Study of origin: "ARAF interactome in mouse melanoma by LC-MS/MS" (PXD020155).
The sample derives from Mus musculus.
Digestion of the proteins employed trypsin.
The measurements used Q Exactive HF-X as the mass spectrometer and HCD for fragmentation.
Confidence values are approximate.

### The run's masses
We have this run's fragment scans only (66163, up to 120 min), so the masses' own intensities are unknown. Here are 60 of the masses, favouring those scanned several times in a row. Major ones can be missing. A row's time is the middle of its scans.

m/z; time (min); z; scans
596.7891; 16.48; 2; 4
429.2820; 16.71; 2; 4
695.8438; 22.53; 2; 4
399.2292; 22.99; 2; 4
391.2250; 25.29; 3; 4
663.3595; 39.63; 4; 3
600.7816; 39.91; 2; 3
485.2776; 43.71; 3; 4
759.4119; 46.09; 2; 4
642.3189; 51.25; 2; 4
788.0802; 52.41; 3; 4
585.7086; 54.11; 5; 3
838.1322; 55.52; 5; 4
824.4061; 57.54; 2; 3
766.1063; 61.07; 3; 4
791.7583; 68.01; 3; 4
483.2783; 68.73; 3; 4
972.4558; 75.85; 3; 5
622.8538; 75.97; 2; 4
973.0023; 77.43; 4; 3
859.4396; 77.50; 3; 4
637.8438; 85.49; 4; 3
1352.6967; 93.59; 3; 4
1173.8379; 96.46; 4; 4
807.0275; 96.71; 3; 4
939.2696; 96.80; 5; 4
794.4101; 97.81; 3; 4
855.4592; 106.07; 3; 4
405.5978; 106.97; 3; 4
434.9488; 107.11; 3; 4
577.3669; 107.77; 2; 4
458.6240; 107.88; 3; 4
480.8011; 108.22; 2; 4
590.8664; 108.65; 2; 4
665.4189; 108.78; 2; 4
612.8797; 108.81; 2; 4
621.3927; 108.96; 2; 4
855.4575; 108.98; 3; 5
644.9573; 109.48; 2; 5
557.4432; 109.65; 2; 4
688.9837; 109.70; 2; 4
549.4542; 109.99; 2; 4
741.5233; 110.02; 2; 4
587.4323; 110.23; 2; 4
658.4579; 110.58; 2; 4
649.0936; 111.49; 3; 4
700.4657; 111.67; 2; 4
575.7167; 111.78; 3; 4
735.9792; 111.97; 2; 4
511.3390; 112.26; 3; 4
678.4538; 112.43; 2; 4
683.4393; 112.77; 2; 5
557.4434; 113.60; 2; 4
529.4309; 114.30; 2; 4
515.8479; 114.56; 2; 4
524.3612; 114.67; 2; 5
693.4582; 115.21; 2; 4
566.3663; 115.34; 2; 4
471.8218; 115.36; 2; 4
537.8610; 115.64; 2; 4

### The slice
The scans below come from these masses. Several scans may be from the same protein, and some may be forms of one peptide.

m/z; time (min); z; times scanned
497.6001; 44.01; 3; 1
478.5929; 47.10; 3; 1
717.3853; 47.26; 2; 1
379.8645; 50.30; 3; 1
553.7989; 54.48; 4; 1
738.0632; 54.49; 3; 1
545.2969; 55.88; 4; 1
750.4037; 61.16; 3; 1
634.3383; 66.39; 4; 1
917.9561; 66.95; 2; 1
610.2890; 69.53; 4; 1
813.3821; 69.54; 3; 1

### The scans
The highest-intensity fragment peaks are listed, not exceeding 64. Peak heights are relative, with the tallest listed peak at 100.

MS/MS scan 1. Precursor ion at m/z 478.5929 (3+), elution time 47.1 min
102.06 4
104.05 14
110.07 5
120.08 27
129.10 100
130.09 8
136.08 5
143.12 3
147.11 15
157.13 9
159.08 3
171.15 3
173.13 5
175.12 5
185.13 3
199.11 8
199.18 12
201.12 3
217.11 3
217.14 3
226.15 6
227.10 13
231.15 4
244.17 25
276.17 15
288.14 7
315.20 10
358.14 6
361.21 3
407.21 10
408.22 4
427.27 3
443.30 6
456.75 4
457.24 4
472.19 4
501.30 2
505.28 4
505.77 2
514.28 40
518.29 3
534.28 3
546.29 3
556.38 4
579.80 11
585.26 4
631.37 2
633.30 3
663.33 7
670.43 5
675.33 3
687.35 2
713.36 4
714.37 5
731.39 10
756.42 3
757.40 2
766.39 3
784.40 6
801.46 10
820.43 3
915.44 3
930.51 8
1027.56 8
Possible sequences:
* FKMPEMNIKAPK: 99%
What each peak is:
102.06 4 Imm-E
104.05 14 Imm-M
110.07 5 unassigned
120.08 27 Imm-F
129.10 100 y1-H2O
130.09 8 y1-NH3
136.08 5 unassigned
143.12 3 unassigned
147.11 15 y1
157.13 9 unassigned
159.08 3 unassigned
171.15 3 unassigned
173.13 5 unassigned
175.12 5 unassigned
185.13 3 unassigned
199.11 8 int PE-CO
199.18 12 unassigned
201.12 3 unassigned
217.11 3 unassigned
217.14 3 unassigned
226.15 6 y2-H2O
227.10 13 int PE
231.15 4 unassigned
244.17 25 y2
276.17 15 b2
288.14 7 unassigned
315.20 10 y3
358.14 6 int MPE
361.21 3 unassigned
407.21 10 b3
408.22 4 unassigned
427.27 3 int NIKA
443.30 6 y4
456.75 4 y8-H2O++
457.24 4 y8-NH3++
472.19 4 int PEMN
501.30 2 unassigned
505.28 4 y9-H2O++
505.77 2 y9-NH3++
514.28 40 y9++
518.29 3 unassigned
534.28 3 unassigned
546.29 3 unassigned
556.38 4 y5
579.80 11 y10++
585.26 4 unassigned
631.37 2 unassigned
633.30 3 b5
663.33 7 unassigned
670.43 5 y6
675.33 3 unassigned
687.35 2 unassigned
713.36 4 int PEMNIK
714.37 5 unassigned
731.39 10 unassigned
756.42 3 unassigned
757.40 2 unassigned
766.39 3 unassigned
784.40 6 unassigned
801.46 10 y7
820.43 3 unassigned
915.44 3 unassigned
930.51 8 y8
1027.56 8 y9

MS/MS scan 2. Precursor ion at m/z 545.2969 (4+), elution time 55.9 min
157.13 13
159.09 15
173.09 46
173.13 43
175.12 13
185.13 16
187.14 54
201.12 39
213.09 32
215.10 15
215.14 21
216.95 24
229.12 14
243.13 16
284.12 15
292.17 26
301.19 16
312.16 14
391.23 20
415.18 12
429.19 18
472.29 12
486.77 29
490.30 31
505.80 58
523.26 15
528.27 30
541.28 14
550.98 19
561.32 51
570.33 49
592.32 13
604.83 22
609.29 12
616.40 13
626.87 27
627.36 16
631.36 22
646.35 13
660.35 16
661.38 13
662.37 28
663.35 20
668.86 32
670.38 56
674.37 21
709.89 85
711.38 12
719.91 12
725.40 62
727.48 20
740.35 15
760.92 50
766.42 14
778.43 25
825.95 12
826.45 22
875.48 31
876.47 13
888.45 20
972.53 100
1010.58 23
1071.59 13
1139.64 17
Possible sequences:
* VDIEAPDVSIEGPEGKLKGPK: 90%
What each peak is:
157.13 13 unassigned
159.09 15 unassigned
173.09 46 unassigned
173.13 43 unassigned
175.12 13 unassigned
185.13 16 unassigned
187.14 54 unassigned
201.12 39 unassigned
213.09 32 unassigned
215.10 15 b2
215.14 21 unassigned
216.95 24 unassigned
229.12 14 unassigned
243.13 16 unassigned
284.12 15 int APD
292.17 26 unassigned
301.19 16 y3
312.16 14 int PDV
391.23 20 unassigned
415.18 12 unassigned
429.19 18 unassigned
472.29 12 unassigned
486.77 29 unassigned
490.30 31 unassigned
505.80 58 y10++
523.26 15 unassigned
528.27 30 b5
541.28 14 unassigned
550.98 19 y16+++
561.32 51 y11-H2O++
570.33 49 y11++
592.32 13 unassigned
604.83 22 unassigned
609.29 12 unassigned
616.40 13 unassigned
626.87 27 y12++
627.36 16 unassigned
631.36 22 unassigned
646.35 13 unassigned
660.35 16 unassigned
661.38 13 y13-H2O++
662.37 28 unassigned
663.35 20 unassigned
668.86 32 unassigned
670.38 56 y13++
674.37 21 unassigned
709.89 85 unassigned
711.38 12 unassigned
719.91 12 y14++
725.40 62 unassigned
727.48 20 y7
740.35 15 b7
760.92 50 unassigned
766.42 14 unassigned
778.43 25 unassigned
825.95 12 y16++
826.45 22 y16++ isotope
875.48 31 unassigned
876.47 13 unassigned
888.45 20 unassigned
972.53 100 unassigned
1010.58 23 y10
1071.59 13 unassigned
1139.64 17 y11
Probable second peptide in the scan: TAVYKVPPFTFHVK (3+, m/z 545.31): b2 at 173.09; y6 at 778.43; y7 at 875.48; y8 at 972.53; y9 at 1071.59

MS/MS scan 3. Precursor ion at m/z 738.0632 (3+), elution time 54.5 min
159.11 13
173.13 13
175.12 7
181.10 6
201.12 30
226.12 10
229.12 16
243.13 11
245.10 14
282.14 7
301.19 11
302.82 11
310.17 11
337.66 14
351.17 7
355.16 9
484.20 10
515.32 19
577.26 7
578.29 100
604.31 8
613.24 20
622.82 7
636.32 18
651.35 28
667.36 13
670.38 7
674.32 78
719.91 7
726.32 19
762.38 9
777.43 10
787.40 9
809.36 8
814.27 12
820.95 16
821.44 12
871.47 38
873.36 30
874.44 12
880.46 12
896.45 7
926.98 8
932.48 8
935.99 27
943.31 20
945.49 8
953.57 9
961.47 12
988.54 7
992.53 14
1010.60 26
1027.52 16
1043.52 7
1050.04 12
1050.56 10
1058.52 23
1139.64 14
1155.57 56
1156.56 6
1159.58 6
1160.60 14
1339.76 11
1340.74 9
Possible sequences:
* LDIETSDVSLEGPEGKLKGPK: 99%
What each peak is:
159.11 13 unassigned
173.13 13 unassigned
175.12 7 unassigned
181.10 6 unassigned
201.12 30 a2
226.12 10 unassigned
229.12 16 b2
243.13 11 unassigned
245.10 14 unassigned
282.14 7 unassigned
301.19 11 y3
302.82 11 unassigned
310.17 11 unassigned
337.66 14 unassigned
351.17 7 unassigned
355.16 9 unassigned
484.20 10 unassigned
515.32 19 unassigned
577.26 7 unassigned
578.29 100 unassigned
604.31 8 unassigned
613.24 20 unassigned
622.82 7 unassigned
636.32 18 unassigned
651.35 28 unassigned
667.36 13 unassigned
670.38 7 y13++
674.32 78 unassigned
719.91 7 y14++
726.32 19 unassigned
762.38 9 unassigned
777.43 10 y15++
787.40 9 unassigned
809.36 8 unassigned
814.27 12 unassigned
820.95 16 y16++
821.44 12 unassigned
871.47 38 y17++
873.36 30 unassigned
874.44 12 unassigned
880.46 12 unassigned
896.45 7 unassigned
926.98 8 y18-H2O++
932.48 8 unassigned
935.99 27 y18++
943.31 20 unassigned
945.49 8 unassigned
953.57 9 y9
961.47 12 unassigned
988.54 7 unassigned
992.53 14 y19++
1010.60 26 y10
1027.52 16 unassigned
1043.52 7 unassigned
1050.04 12 y20++
1050.56 10 unassigned
1058.52 23 unassigned
1139.64 14 y11
1155.57 56 unassigned
1156.56 6 unassigned
1159.58 6 unassigned
1160.60 14 unassigned
1339.76 11 y13
1340.74 9 unassigned
Probable second peptide in the scan: SVPQEEEIM(ox)PPSSLPSNNSR (3+, m/z 738.68): y1 at 175.12; y5 at 577.26; y6 at 674.32; y7 at 787.40; y8 at 874.44; y9 at 961.47; y10 at 1058.52; y11 at 1155.57

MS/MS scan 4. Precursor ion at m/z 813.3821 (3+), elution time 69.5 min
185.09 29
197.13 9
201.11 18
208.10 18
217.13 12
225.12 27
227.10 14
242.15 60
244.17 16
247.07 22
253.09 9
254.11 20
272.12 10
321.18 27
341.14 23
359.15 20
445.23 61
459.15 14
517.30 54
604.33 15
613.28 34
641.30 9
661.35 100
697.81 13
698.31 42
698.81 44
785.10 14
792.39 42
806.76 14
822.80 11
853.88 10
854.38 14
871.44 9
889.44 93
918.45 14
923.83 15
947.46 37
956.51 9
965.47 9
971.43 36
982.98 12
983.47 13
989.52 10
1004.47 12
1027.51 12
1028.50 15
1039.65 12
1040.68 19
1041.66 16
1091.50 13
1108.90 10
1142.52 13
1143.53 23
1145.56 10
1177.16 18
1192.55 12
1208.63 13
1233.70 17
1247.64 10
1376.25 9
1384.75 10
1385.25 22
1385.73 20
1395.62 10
Possible sequences:
* MDINAPDMDVQGPDWHLKMPK: 90%
What each peak is:
185.09 29 unassigned
197.13 9 unassigned
201.11 18 unassigned
208.10 18 unassigned
217.13 12 unassigned
225.12 27 unassigned
227.10 14 unassigned
242.15 60 unassigned
244.17 16 y2
247.07 22 b2
253.09 9 unassigned
254.11 20 unassigned
272.12 10 unassigned
321.18 27 unassigned
341.14 23 unassigned
359.15 20 unassigned
445.23 61 unassigned
459.15 14 unassigned
517.30 54 unassigned
604.33 15 unassigned
613.28 34 unassigned
641.30 9 unassigned
661.35 100 unassigned
697.81 13 unassigned
698.31 42 unassigned
698.81 44 unassigned
785.10 14 unassigned
792.39 42 unassigned
806.76 14 unassigned
822.80 11 unassigned
853.88 10 unassigned
854.38 14 unassigned
871.44 9 unassigned
889.44 93 unassigned
918.45 14 unassigned
923.83 15 unassigned
947.46 37 y16++
956.51 9 unassigned
965.47 9 unassigned
971.43 36 unassigned
982.98 12 y17++
983.47 13 unassigned
989.52 10 unassigned
1004.47 12 unassigned
1027.51 12 unassigned
1028.50 15 unassigned
1039.65 12 unassigned
1040.68 19 unassigned
1041.66 16 unassigned
1091.50 13 unassigned
1108.90 10 unassigned
1142.52 13 unassigned
1143.53 23 unassigned
1145.56 10 y20-NH3++
1177.16 18 unassigned
1192.55 12 unassigned
1208.63 13 y10
1233.70 17 unassigned
1247.64 10 unassigned
1376.25 9 unassigned
1384.75 10 unassigned
1385.25 22 unassigned
1385.73 20 unassigned
1395.62 10 unassigned

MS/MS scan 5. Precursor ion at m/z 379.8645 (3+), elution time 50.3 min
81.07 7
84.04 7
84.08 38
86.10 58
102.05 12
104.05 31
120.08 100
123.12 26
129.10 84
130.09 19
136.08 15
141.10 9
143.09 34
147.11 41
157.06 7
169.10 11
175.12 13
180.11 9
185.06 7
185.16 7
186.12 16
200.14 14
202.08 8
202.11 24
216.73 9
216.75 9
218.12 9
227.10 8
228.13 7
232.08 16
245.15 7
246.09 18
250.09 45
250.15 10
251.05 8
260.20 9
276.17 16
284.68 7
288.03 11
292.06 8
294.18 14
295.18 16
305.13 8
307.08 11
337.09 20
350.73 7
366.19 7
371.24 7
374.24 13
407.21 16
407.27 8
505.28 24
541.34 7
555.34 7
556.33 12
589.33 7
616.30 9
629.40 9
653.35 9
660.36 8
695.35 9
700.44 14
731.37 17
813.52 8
Against scan 1, the neutral mass is about 296.19 Da lighter. Shared peaks include scan 1's b2, b3 and y1. Moved by the same mass, divided by the ion's charge: scan 1's y5 to 260.20 (y2 here), y6 to 374.24 (y3 here), y7 to 505.28 (y4 here), y9 to 731.37 (y6 here), y9++ to 366.19 (y6++ here).
Possible sequences:
* FKMPEMNIK: 99%
What each peak is:
81.07 7 unassigned
84.04 7 Imm-E-H2O
84.08 38 Imm-K-NH3
86.10 58 Imm-L/I
102.05 12 Imm-E
104.05 31 Imm-M
120.08 100 Imm-F
123.12 26 unassigned
129.10 84 y1-H2O
130.09 19 y1-NH3
136.08 15 unassigned
141.10 9 unassigned
143.09 34 unassigned
147.11 41 y1
157.06 7 unassigned
169.10 11 unassigned
175.12 13 unassigned
180.11 9 unassigned
185.06 7 unassigned
185.16 7 unassigned
186.12 16 unassigned
200.14 14 unassigned
202.08 8 unassigned
202.11 24 unassigned
216.73 9 unassigned
216.75 9 unassigned
218.12 9 unassigned
227.10 8 unassigned
228.13 7 unassigned
232.08 16 unassigned
245.15 7 unassigned
246.09 18 unassigned
250.09 45 unassigned
250.15 10 unassigned
251.05 8 unassigned
260.20 9 y2
276.17 16 b2
284.68 7 unassigned
288.03 11 unassigned
292.06 8 unassigned
294.18 14 unassigned
295.18 16 unassigned
305.13 8 unassigned
307.08 11 unassigned
337.09 20 unassigned
350.73 7 unassigned
366.19 7 y6++
371.24 7 unassigned
374.24 13 y3
407.21 16 b3
407.27 8 unassigned
505.28 24 y4
541.34 7 unassigned
555.34 7 unassigned
556.33 12 unassigned
589.33 7 unassigned
616.30 9 unassigned
629.40 9 unassigned
653.35 9 unassigned
660.36 8 unassigned
695.35 9 unassigned
700.44 14 unassigned
731.37 17 y6
813.52 8 unassigned

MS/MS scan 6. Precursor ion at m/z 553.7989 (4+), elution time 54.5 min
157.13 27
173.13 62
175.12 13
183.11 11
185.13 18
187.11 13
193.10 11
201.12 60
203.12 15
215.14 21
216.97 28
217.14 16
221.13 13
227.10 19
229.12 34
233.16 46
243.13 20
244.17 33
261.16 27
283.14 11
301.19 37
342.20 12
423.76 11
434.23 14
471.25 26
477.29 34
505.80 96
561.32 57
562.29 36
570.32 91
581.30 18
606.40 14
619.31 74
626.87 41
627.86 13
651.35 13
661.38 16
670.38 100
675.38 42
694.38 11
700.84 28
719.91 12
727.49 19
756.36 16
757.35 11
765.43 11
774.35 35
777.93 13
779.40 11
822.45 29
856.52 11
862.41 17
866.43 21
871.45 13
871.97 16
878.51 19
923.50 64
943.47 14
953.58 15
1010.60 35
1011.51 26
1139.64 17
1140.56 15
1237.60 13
The same neutral mass as scan 3, at another charge and at about the same time. Recurring here: scan 3's b2, y3, y9, y10, y11, y13++ and y14++.
Possible sequences:
* LDIETSDVSLEGPEGKLKGPK: 99%
What each peak is:
157.13 27 unassigned
173.13 62 unassigned
175.12 13 unassigned
183.11 11 unassigned
185.13 18 unassigned
187.11 13 int VS
193.10 11 unassigned
201.12 60 a2
203.12 15 unassigned
215.14 21 int IE-CO
216.97 28 unassigned
217.14 16 unassigned
221.13 13 unassigned
227.10 19 int PE
229.12 34 b2
233.16 46 unassigned
243.13 20 int IE
244.17 33 y2
261.16 27 unassigned
283.14 11 unassigned
301.19 37 y3
342.20 12 b3
423.76 11 unassigned
434.23 14 unassigned
471.25 26 b4
477.29 34 y9++
505.80 96 y10++
561.32 57 y11-H2O++
562.29 36 unassigned
570.32 91 y11++
581.30 18 unassigned
606.40 14 unassigned
619.31 74 unassigned
626.87 41 y12++
627.86 13 unassigned
651.35 13 unassigned
661.38 16 y13-H2O++
670.38 100 y13++
675.38 42 unassigned
694.38 11 unassigned
700.84 28 unassigned
719.91 12 y14++
727.49 19 y7
756.36 16 unassigned
757.35 11 unassigned
765.43 11 unassigned
774.35 35 b7
777.93 13 unassigned
779.40 11 unassigned
822.45 29 unassigned
856.52 11 y8
862.41 17 unassigned
866.43 21 unassigned
871.45 13 unassigned
871.97 16 unassigned
878.51 19 unassigned
923.50 64 unassigned
943.47 14 unassigned
953.58 15 y9
1010.60 35 y10
1011.51 26 unassigned
1139.64 17 y11
1140.56 15 unassigned
1237.60 13 unassigned
Probable second peptide in the scan: IFYPETTDIYDRK (3+, m/z 554.28): b2 at 261.16; y4 at 581.30; y5 at 694.38; y8 at 1011.51; y9 at 1140.56

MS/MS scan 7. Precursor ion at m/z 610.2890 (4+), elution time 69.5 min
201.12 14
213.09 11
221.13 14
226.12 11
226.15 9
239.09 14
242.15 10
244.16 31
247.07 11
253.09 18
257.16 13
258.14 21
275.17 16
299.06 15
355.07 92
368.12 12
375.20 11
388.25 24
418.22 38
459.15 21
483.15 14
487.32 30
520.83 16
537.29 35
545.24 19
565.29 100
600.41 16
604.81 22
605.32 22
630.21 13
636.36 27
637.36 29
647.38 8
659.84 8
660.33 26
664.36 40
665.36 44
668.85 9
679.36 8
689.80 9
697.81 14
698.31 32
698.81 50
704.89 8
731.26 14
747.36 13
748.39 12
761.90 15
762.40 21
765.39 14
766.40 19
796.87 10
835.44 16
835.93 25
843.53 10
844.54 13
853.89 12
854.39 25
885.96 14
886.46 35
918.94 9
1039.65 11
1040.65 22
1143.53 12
Possible sequences:
* MDINAPDMDVQGPDWHLKMPK: 90%
What each peak is:
201.12 14 unassigned
213.09 11 unassigned
221.13 14 unassigned
226.12 11 unassigned
226.15 9 y2-H2O
239.09 14 unassigned
242.15 10 unassigned
244.16 31 y2
247.07 11 b2
253.09 18 unassigned
257.16 13 unassigned
258.14 21 unassigned
275.17 16 unassigned
299.06 15 unassigned
355.07 92 unassigned
368.12 12 unassigned
375.20 11 y3
388.25 24 unassigned
418.22 38 unassigned
459.15 21 unassigned
483.15 14 unassigned
487.32 30 unassigned
520.83 16 unassigned
537.29 35 unassigned
545.24 19 b5
565.29 100 unassigned
600.41 16 unassigned
604.81 22 y10++
605.32 22 y10++ isotope
630.21 13 unassigned
636.36 27 unassigned
637.36 29 unassigned
647.38 8 unassigned
659.84 8 y11-H2O++
660.33 26 y11-NH3++
664.36 40 unassigned
665.36 44 unassigned
668.85 9 y11++
679.36 8 unassigned
689.80 9 unassigned
697.81 14 unassigned
698.31 32 unassigned
698.81 50 unassigned
704.89 8 unassigned
731.26 14 unassigned
747.36 13 unassigned
748.39 12 unassigned
761.90 15 unassigned
762.40 21 unassigned
765.39 14 unassigned
766.40 19 unassigned
796.87 10 unassigned
835.44 16 unassigned
835.93 25 unassigned
843.53 10 unassigned
844.54 13 unassigned
853.89 12 unassigned
854.39 25 unassigned
885.96 14 unassigned
886.46 35 unassigned
918.94 9 unassigned
1039.65 11 unassigned
1040.65 22 unassigned
1143.53 12 unassigned

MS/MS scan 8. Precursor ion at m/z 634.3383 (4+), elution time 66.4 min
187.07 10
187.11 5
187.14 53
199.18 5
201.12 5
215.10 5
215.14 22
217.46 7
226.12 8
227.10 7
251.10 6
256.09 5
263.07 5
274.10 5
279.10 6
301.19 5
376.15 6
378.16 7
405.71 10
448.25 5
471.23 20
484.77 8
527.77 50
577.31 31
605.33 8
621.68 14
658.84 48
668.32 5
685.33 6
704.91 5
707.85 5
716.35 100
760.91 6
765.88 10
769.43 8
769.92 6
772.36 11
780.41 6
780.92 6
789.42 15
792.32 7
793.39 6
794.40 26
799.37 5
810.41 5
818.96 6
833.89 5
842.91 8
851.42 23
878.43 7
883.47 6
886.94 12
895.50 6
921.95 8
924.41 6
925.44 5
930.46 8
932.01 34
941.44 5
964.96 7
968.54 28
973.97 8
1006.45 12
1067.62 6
Possible sequences:
* ADVDASLPEVEGGVKVPDVDIKGPK: 90%
What each peak is:
187.07 10 b2
187.11 5 unassigned
187.14 53 unassigned
199.18 5 unassigned
201.12 5 unassigned
215.10 5 unassigned
215.14 22 unassigned
217.46 7 unassigned
226.12 8 unassigned
227.10 7 unassigned
251.10 6 unassigned
256.09 5 unassigned
263.07 5 unassigned
274.10 5 unassigned
279.10 6 unassigned
301.19 5 y3
376.15 6 unassigned
378.16 7 unassigned
405.71 10 unassigned
448.25 5 unassigned
471.23 20 unassigned
484.77 8 y9++
527.77 50 unassigned
577.31 31 unassigned
605.33 8 unassigned
621.68 14 y18+++
658.84 48 unassigned
668.32 5 unassigned
685.33 6 unassigned
704.91 5 y14++
707.85 5 unassigned
716.35 100 unassigned
760.91 6 y15-NH3++
765.88 10 unassigned
769.43 8 y15++
769.92 6 unassigned
772.36 11 unassigned
780.41 6 unassigned
780.92 6 unassigned
789.42 15 unassigned
792.32 7 unassigned
793.39 6 unassigned
794.40 26 unassigned
799.37 5 unassigned
810.41 5 unassigned
818.96 6 y16++
833.89 5 unassigned
842.91 8 unassigned
851.42 23 unassigned
878.43 7 unassigned
883.47 6 unassigned
886.94 12 unassigned
895.50 6 unassigned
921.95 8 unassigned
924.41 6 unassigned
925.44 5 unassigned
930.46 8 unassigned
932.01 34 y18++
941.44 5 unassigned
964.96 7 unassigned
968.54 28 y9
973.97 8 unassigned
1006.45 12 unassigned
1067.62 6 y10

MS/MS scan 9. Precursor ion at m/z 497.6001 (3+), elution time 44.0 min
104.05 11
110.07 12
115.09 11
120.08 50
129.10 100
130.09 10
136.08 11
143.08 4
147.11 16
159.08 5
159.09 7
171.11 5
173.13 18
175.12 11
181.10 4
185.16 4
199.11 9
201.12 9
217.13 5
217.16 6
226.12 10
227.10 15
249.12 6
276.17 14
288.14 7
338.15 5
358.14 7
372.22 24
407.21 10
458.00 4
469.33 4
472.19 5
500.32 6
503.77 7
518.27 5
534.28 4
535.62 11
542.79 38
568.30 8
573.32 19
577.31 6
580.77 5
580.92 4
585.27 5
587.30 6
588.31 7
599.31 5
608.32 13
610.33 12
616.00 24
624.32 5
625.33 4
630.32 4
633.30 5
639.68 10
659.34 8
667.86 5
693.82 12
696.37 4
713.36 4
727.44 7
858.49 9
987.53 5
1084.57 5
Compared with scan 5, the neutral mass is about 353.21 Da heavier. Shared peaks include scan 5's b2, b3 and y1. Moved by the same mass, divided by the ion's charge: that scan's y3 to 727.44 (y6 here), y4 to 858.49 (y7 here), y6 to 1084.57 (y9 here), y6++ to 542.79 (y9++ here).
Possible sequences:
* FKMPEMNIKPQK: 99%
What each peak is:
104.05 11 Imm-M
110.07 12 unassigned
115.09 11 unassigned
120.08 50 Imm-F
129.10 100 y1-H2O
130.09 10 y1-NH3
136.08 11 unassigned
143.08 4 unassigned
147.11 16 y1
159.08 5 unassigned
159.09 7 unassigned
171.11 5 unassigned
173.13 18 unassigned
175.12 11 unassigned
181.10 4 unassigned
185.16 4 unassigned
199.11 9 unassigned
201.12 9 unassigned
217.13 5 unassigned
217.16 6 unassigned
226.12 10 unassigned
227.10 15 unassigned
249.12 6 unassigned
276.17 14 b2
288.14 7 unassigned
338.15 5 unassigned
358.14 7 int MPE
372.22 24 y3
407.21 10 b3
458.00 4 unassigned
469.33 4 unassigned
472.19 5 int PEMN
500.32 6 y4
503.77 7 unassigned
518.27 5 unassigned
534.28 4 y9-NH3++
535.62 11 unassigned
542.79 38 y9++
568.30 8 unassigned
573.32 19 unassigned
577.31 6 unassigned
580.77 5 unassigned
580.92 4 unassigned
585.27 5 int PEMNI
587.30 6 unassigned
588.31 7 unassigned
599.31 5 y10-H2O++
608.32 13 y10++
610.33 12 unassigned
616.00 24 unassigned
624.32 5 unassigned
625.33 4 unassigned
630.32 4 unassigned
633.30 5 b5
639.68 10 unassigned
659.34 8 unassigned
667.86 5 unassigned
693.82 12 unassigned
696.37 4 unassigned
713.36 4 unassigned
727.44 7 y6
858.49 9 y7
987.53 5 y8
1084.57 5 y9

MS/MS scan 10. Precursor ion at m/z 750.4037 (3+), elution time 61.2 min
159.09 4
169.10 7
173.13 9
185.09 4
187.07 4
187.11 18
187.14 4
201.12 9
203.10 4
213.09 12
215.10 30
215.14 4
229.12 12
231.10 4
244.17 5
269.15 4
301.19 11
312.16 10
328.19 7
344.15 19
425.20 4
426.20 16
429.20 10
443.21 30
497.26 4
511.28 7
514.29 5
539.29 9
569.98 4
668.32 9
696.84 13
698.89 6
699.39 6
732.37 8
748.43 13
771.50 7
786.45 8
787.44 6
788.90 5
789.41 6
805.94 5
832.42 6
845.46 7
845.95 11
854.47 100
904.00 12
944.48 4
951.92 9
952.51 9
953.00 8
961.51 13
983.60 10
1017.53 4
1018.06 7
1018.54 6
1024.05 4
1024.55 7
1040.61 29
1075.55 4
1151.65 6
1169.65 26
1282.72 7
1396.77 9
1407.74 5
Possible sequences:
* VDIDVPDVNIEGPDTKLKGPK: 99%
What each peak is:
159.09 4 unassigned
169.10 7 unassigned
173.13 9 unassigned
185.09 4 int PD-CO
187.07 4 int EG
187.11 18 a2
187.14 4 unassigned
201.12 9 int DI-CO
203.10 4 unassigned
213.09 12 int PD
215.10 30 b2
215.14 4 unassigned
229.12 12 int DI
231.10 4 unassigned
244.17 5 y2
269.15 4 unassigned
301.19 11 y3
312.16 10 int DVP
328.19 7 b3
344.15 19 int DID
425.20 4 b4-H2O
426.20 16 int PDVN
429.20 10 unassigned
443.21 30 b4
497.26 4 unassigned
511.28 7 unassigned
514.29 5 unassigned
539.29 9 unassigned
569.98 4 unassigned
668.32 9 int PDVNIE
696.84 13 unassigned
698.89 6 y13++
699.39 6 y13++ isotope
732.37 8 unassigned
748.43 13 y14++
771.50 7 y7
786.45 8 unassigned
787.44 6 unassigned
788.90 5 unassigned
789.41 6 unassigned
805.94 5 y15++
832.42 6 unassigned
845.46 7 y16-H2O++
845.95 11 y16-NH3++
854.47 100 y16++
904.00 12 y17++
944.48 4 unassigned
951.92 9 unassigned
952.51 9 y18-H2O++
953.00 8 y18-NH3++
961.51 13 y18++
983.60 10 y9
1017.53 4 unassigned
1018.06 7 y19++
1018.54 6 unassigned
1024.05 4 unassigned
1024.55 7 unassigned
1040.61 29 y10
1075.55 4 y20++
1151.65 6 y11-H2O
1169.65 26 y11
1282.72 7 y12
1396.77 9 y13
1407.74 5 unassigned

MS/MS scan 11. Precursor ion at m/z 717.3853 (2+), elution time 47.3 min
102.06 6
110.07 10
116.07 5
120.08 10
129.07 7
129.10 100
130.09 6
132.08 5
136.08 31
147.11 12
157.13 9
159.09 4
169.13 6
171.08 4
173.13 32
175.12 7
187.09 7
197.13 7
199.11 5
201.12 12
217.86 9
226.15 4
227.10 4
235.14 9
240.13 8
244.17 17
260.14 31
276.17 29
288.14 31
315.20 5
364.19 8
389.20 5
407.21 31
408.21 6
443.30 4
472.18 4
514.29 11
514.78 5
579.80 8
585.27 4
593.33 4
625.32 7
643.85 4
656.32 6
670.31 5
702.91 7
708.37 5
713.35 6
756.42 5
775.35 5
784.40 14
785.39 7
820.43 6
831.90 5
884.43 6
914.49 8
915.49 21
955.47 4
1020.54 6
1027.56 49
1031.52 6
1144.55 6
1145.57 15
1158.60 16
The same neutral mass as scan 1, at another charge and at about the same time. Recurring here: scan 1's b2, b3, y1, y2, y3, y4, y9 and y10++.
Possible sequences:
* FKMPEMNIKAPK: 99%
What each peak is:
102.06 6 Imm-E
110.07 10 unassigned
116.07 5 unassigned
120.08 10 Imm-F
129.07 7 unassigned
129.10 100 y1-H2O
130.09 6 y1-NH3
132.08 5 unassigned
136.08 31 unassigned
147.11 12 y1
157.13 9 unassigned
159.09 4 unassigned
169.13 6 unassigned
171.08 4 unassigned
173.13 32 unassigned
175.12 7 unassigned
187.09 7 unassigned
197.13 7 unassigned
199.11 5 unassigned
201.12 12 unassigned
217.86 9 unassigned
226.15 4 y2-H2O
227.10 4 unassigned
235.14 9 unassigned
240.13 8 unassigned
244.17 17 y2
260.14 31 unassigned
276.17 29 b2
288.14 31 unassigned
315.20 5 y3
364.19 8 unassigned
389.20 5 b3-H2O
407.21 31 b3
408.21 6 unassigned
443.30 4 y4
472.18 4 unassigned
514.29 11 unassigned
514.78 5 unassigned
579.80 8 y10++
585.27 4 int PEMNI
593.33 4 unassigned
625.32 7 unassigned
643.85 4 y11++
656.32 6 unassigned
670.31 5 unassigned
702.91 7 unassigned
708.37 5 unassigned
713.35 6 unassigned
756.42 5 unassigned
775.35 5 unassigned
784.40 14 unassigned
785.39 7 unassigned
820.43 6 unassigned
831.90 5 unassigned
884.43 6 unassigned
914.49 8 unassigned
915.49 21 unassigned
955.47 4 unassigned
1020.54 6 unassigned
1027.56 49 y9
1031.52 6 unassigned
1144.55 6 unassigned
1145.57 15 unassigned
1158.60 16 y10

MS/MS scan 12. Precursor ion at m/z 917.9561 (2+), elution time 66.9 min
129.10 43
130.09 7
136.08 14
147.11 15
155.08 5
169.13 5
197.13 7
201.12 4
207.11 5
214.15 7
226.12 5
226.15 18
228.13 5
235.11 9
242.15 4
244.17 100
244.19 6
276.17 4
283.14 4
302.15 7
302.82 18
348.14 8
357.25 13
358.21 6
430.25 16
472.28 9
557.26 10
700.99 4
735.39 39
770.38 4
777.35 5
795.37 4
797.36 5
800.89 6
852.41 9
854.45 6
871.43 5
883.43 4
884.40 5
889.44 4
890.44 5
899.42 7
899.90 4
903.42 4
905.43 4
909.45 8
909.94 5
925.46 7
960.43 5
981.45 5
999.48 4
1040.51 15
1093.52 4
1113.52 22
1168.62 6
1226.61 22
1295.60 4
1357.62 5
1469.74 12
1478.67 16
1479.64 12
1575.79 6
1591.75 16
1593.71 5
Possible sequences:
* FSMPGFKGEGPEVDIPK: 99%
What each peak is:
129.10 43 y1-H2O
130.09 7 y1-NH3
136.08 14 unassigned
147.11 15 y1
155.08 5 int PG
169.13 5 unassigned
197.13 7 unassigned
201.12 4 unassigned
207.11 5 a2
214.15 7 unassigned
226.12 5 unassigned
226.15 18 y2-H2O
228.13 5 unassigned
235.11 9 b2
242.15 4 unassigned
244.17 100 y2
244.19 6 unassigned
276.17 4 int FK
283.14 4 unassigned
302.15 7 int PGF
302.82 18 unassigned
348.14 8 b3-H2O
357.25 13 y3
358.21 6 unassigned
430.25 16 int PGFK
472.28 9 y4
557.26 10 unassigned
700.99 4 unassigned
735.39 39 y14++
770.38 4 unassigned
777.35 5 unassigned
795.37 4 b7
797.36 5 unassigned
800.89 6 y15++
852.41 9 b8
854.45 6 y8
871.43 5 unassigned
883.43 4 unassigned
884.40 5 unassigned
889.44 4 unassigned
890.44 5 unassigned
899.42 7 unassigned
899.90 4 unassigned
903.42 4 unassigned
905.43 4 unassigned
909.45 8 parent-NH3++
909.94 5 unassigned
925.46 7 unassigned
960.43 5 unassigned
981.45 5 b9
999.48 4 unassigned
1040.51 15 y10
1093.52 4 unassigned
1113.52 22 unassigned
1168.62 6 y11
1226.61 22 unassigned
1295.60 4 unassigned
1357.62 5 unassigned
1469.74 12 y14
1478.67 16 b14
1479.64 12 unassigned
1575.79 6 unassigned
1591.75 16 b15
1593.71 5 unassigned

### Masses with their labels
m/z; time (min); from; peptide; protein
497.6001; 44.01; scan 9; FKMPEMNIKPQK; Ahnak
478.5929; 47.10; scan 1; FKMPEMNIKAPK; Ahnak
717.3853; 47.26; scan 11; FKMPEMNIKAPK; Ahnak
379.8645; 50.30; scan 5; FKMPEMNIK; Ahnak
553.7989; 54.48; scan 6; LDIETSDVSLEGPEGKLKGPK; Ahnak
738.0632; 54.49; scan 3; LDIETSDVSLEGPEGKLKGPK; Ahnak
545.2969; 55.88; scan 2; VDIEAPDVSIEGPEGKLKGPK; Ahnak
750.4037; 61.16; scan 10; VDIDVPDVNIEGPDTKLKGPK; Ahnak
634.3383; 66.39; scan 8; ADVDASLPEVEGGVKVPDVDIKGPK; Ahnak
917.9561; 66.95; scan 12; FSMPGFKGEGPEVDIPK; Ahnak
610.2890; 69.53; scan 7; MDINAPDMDVQGPDWHLKMPK; Ahnak
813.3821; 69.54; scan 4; MDINAPDMDVQGPDWHLKMPK; Ahnak

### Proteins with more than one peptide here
- Scans 1, 2, 3, 4, 5, 6, 7, 8, 9, 10, 11 and 12: 9 peptides of AHNAK nucleoprotein (Ahnak, E9Q616). These scans cover residues 1161-1181, 1308-1319, 1359-1379, 1413-1433, 1462-1486, 1513-1529 and 1539-1571 of its 5656 residues.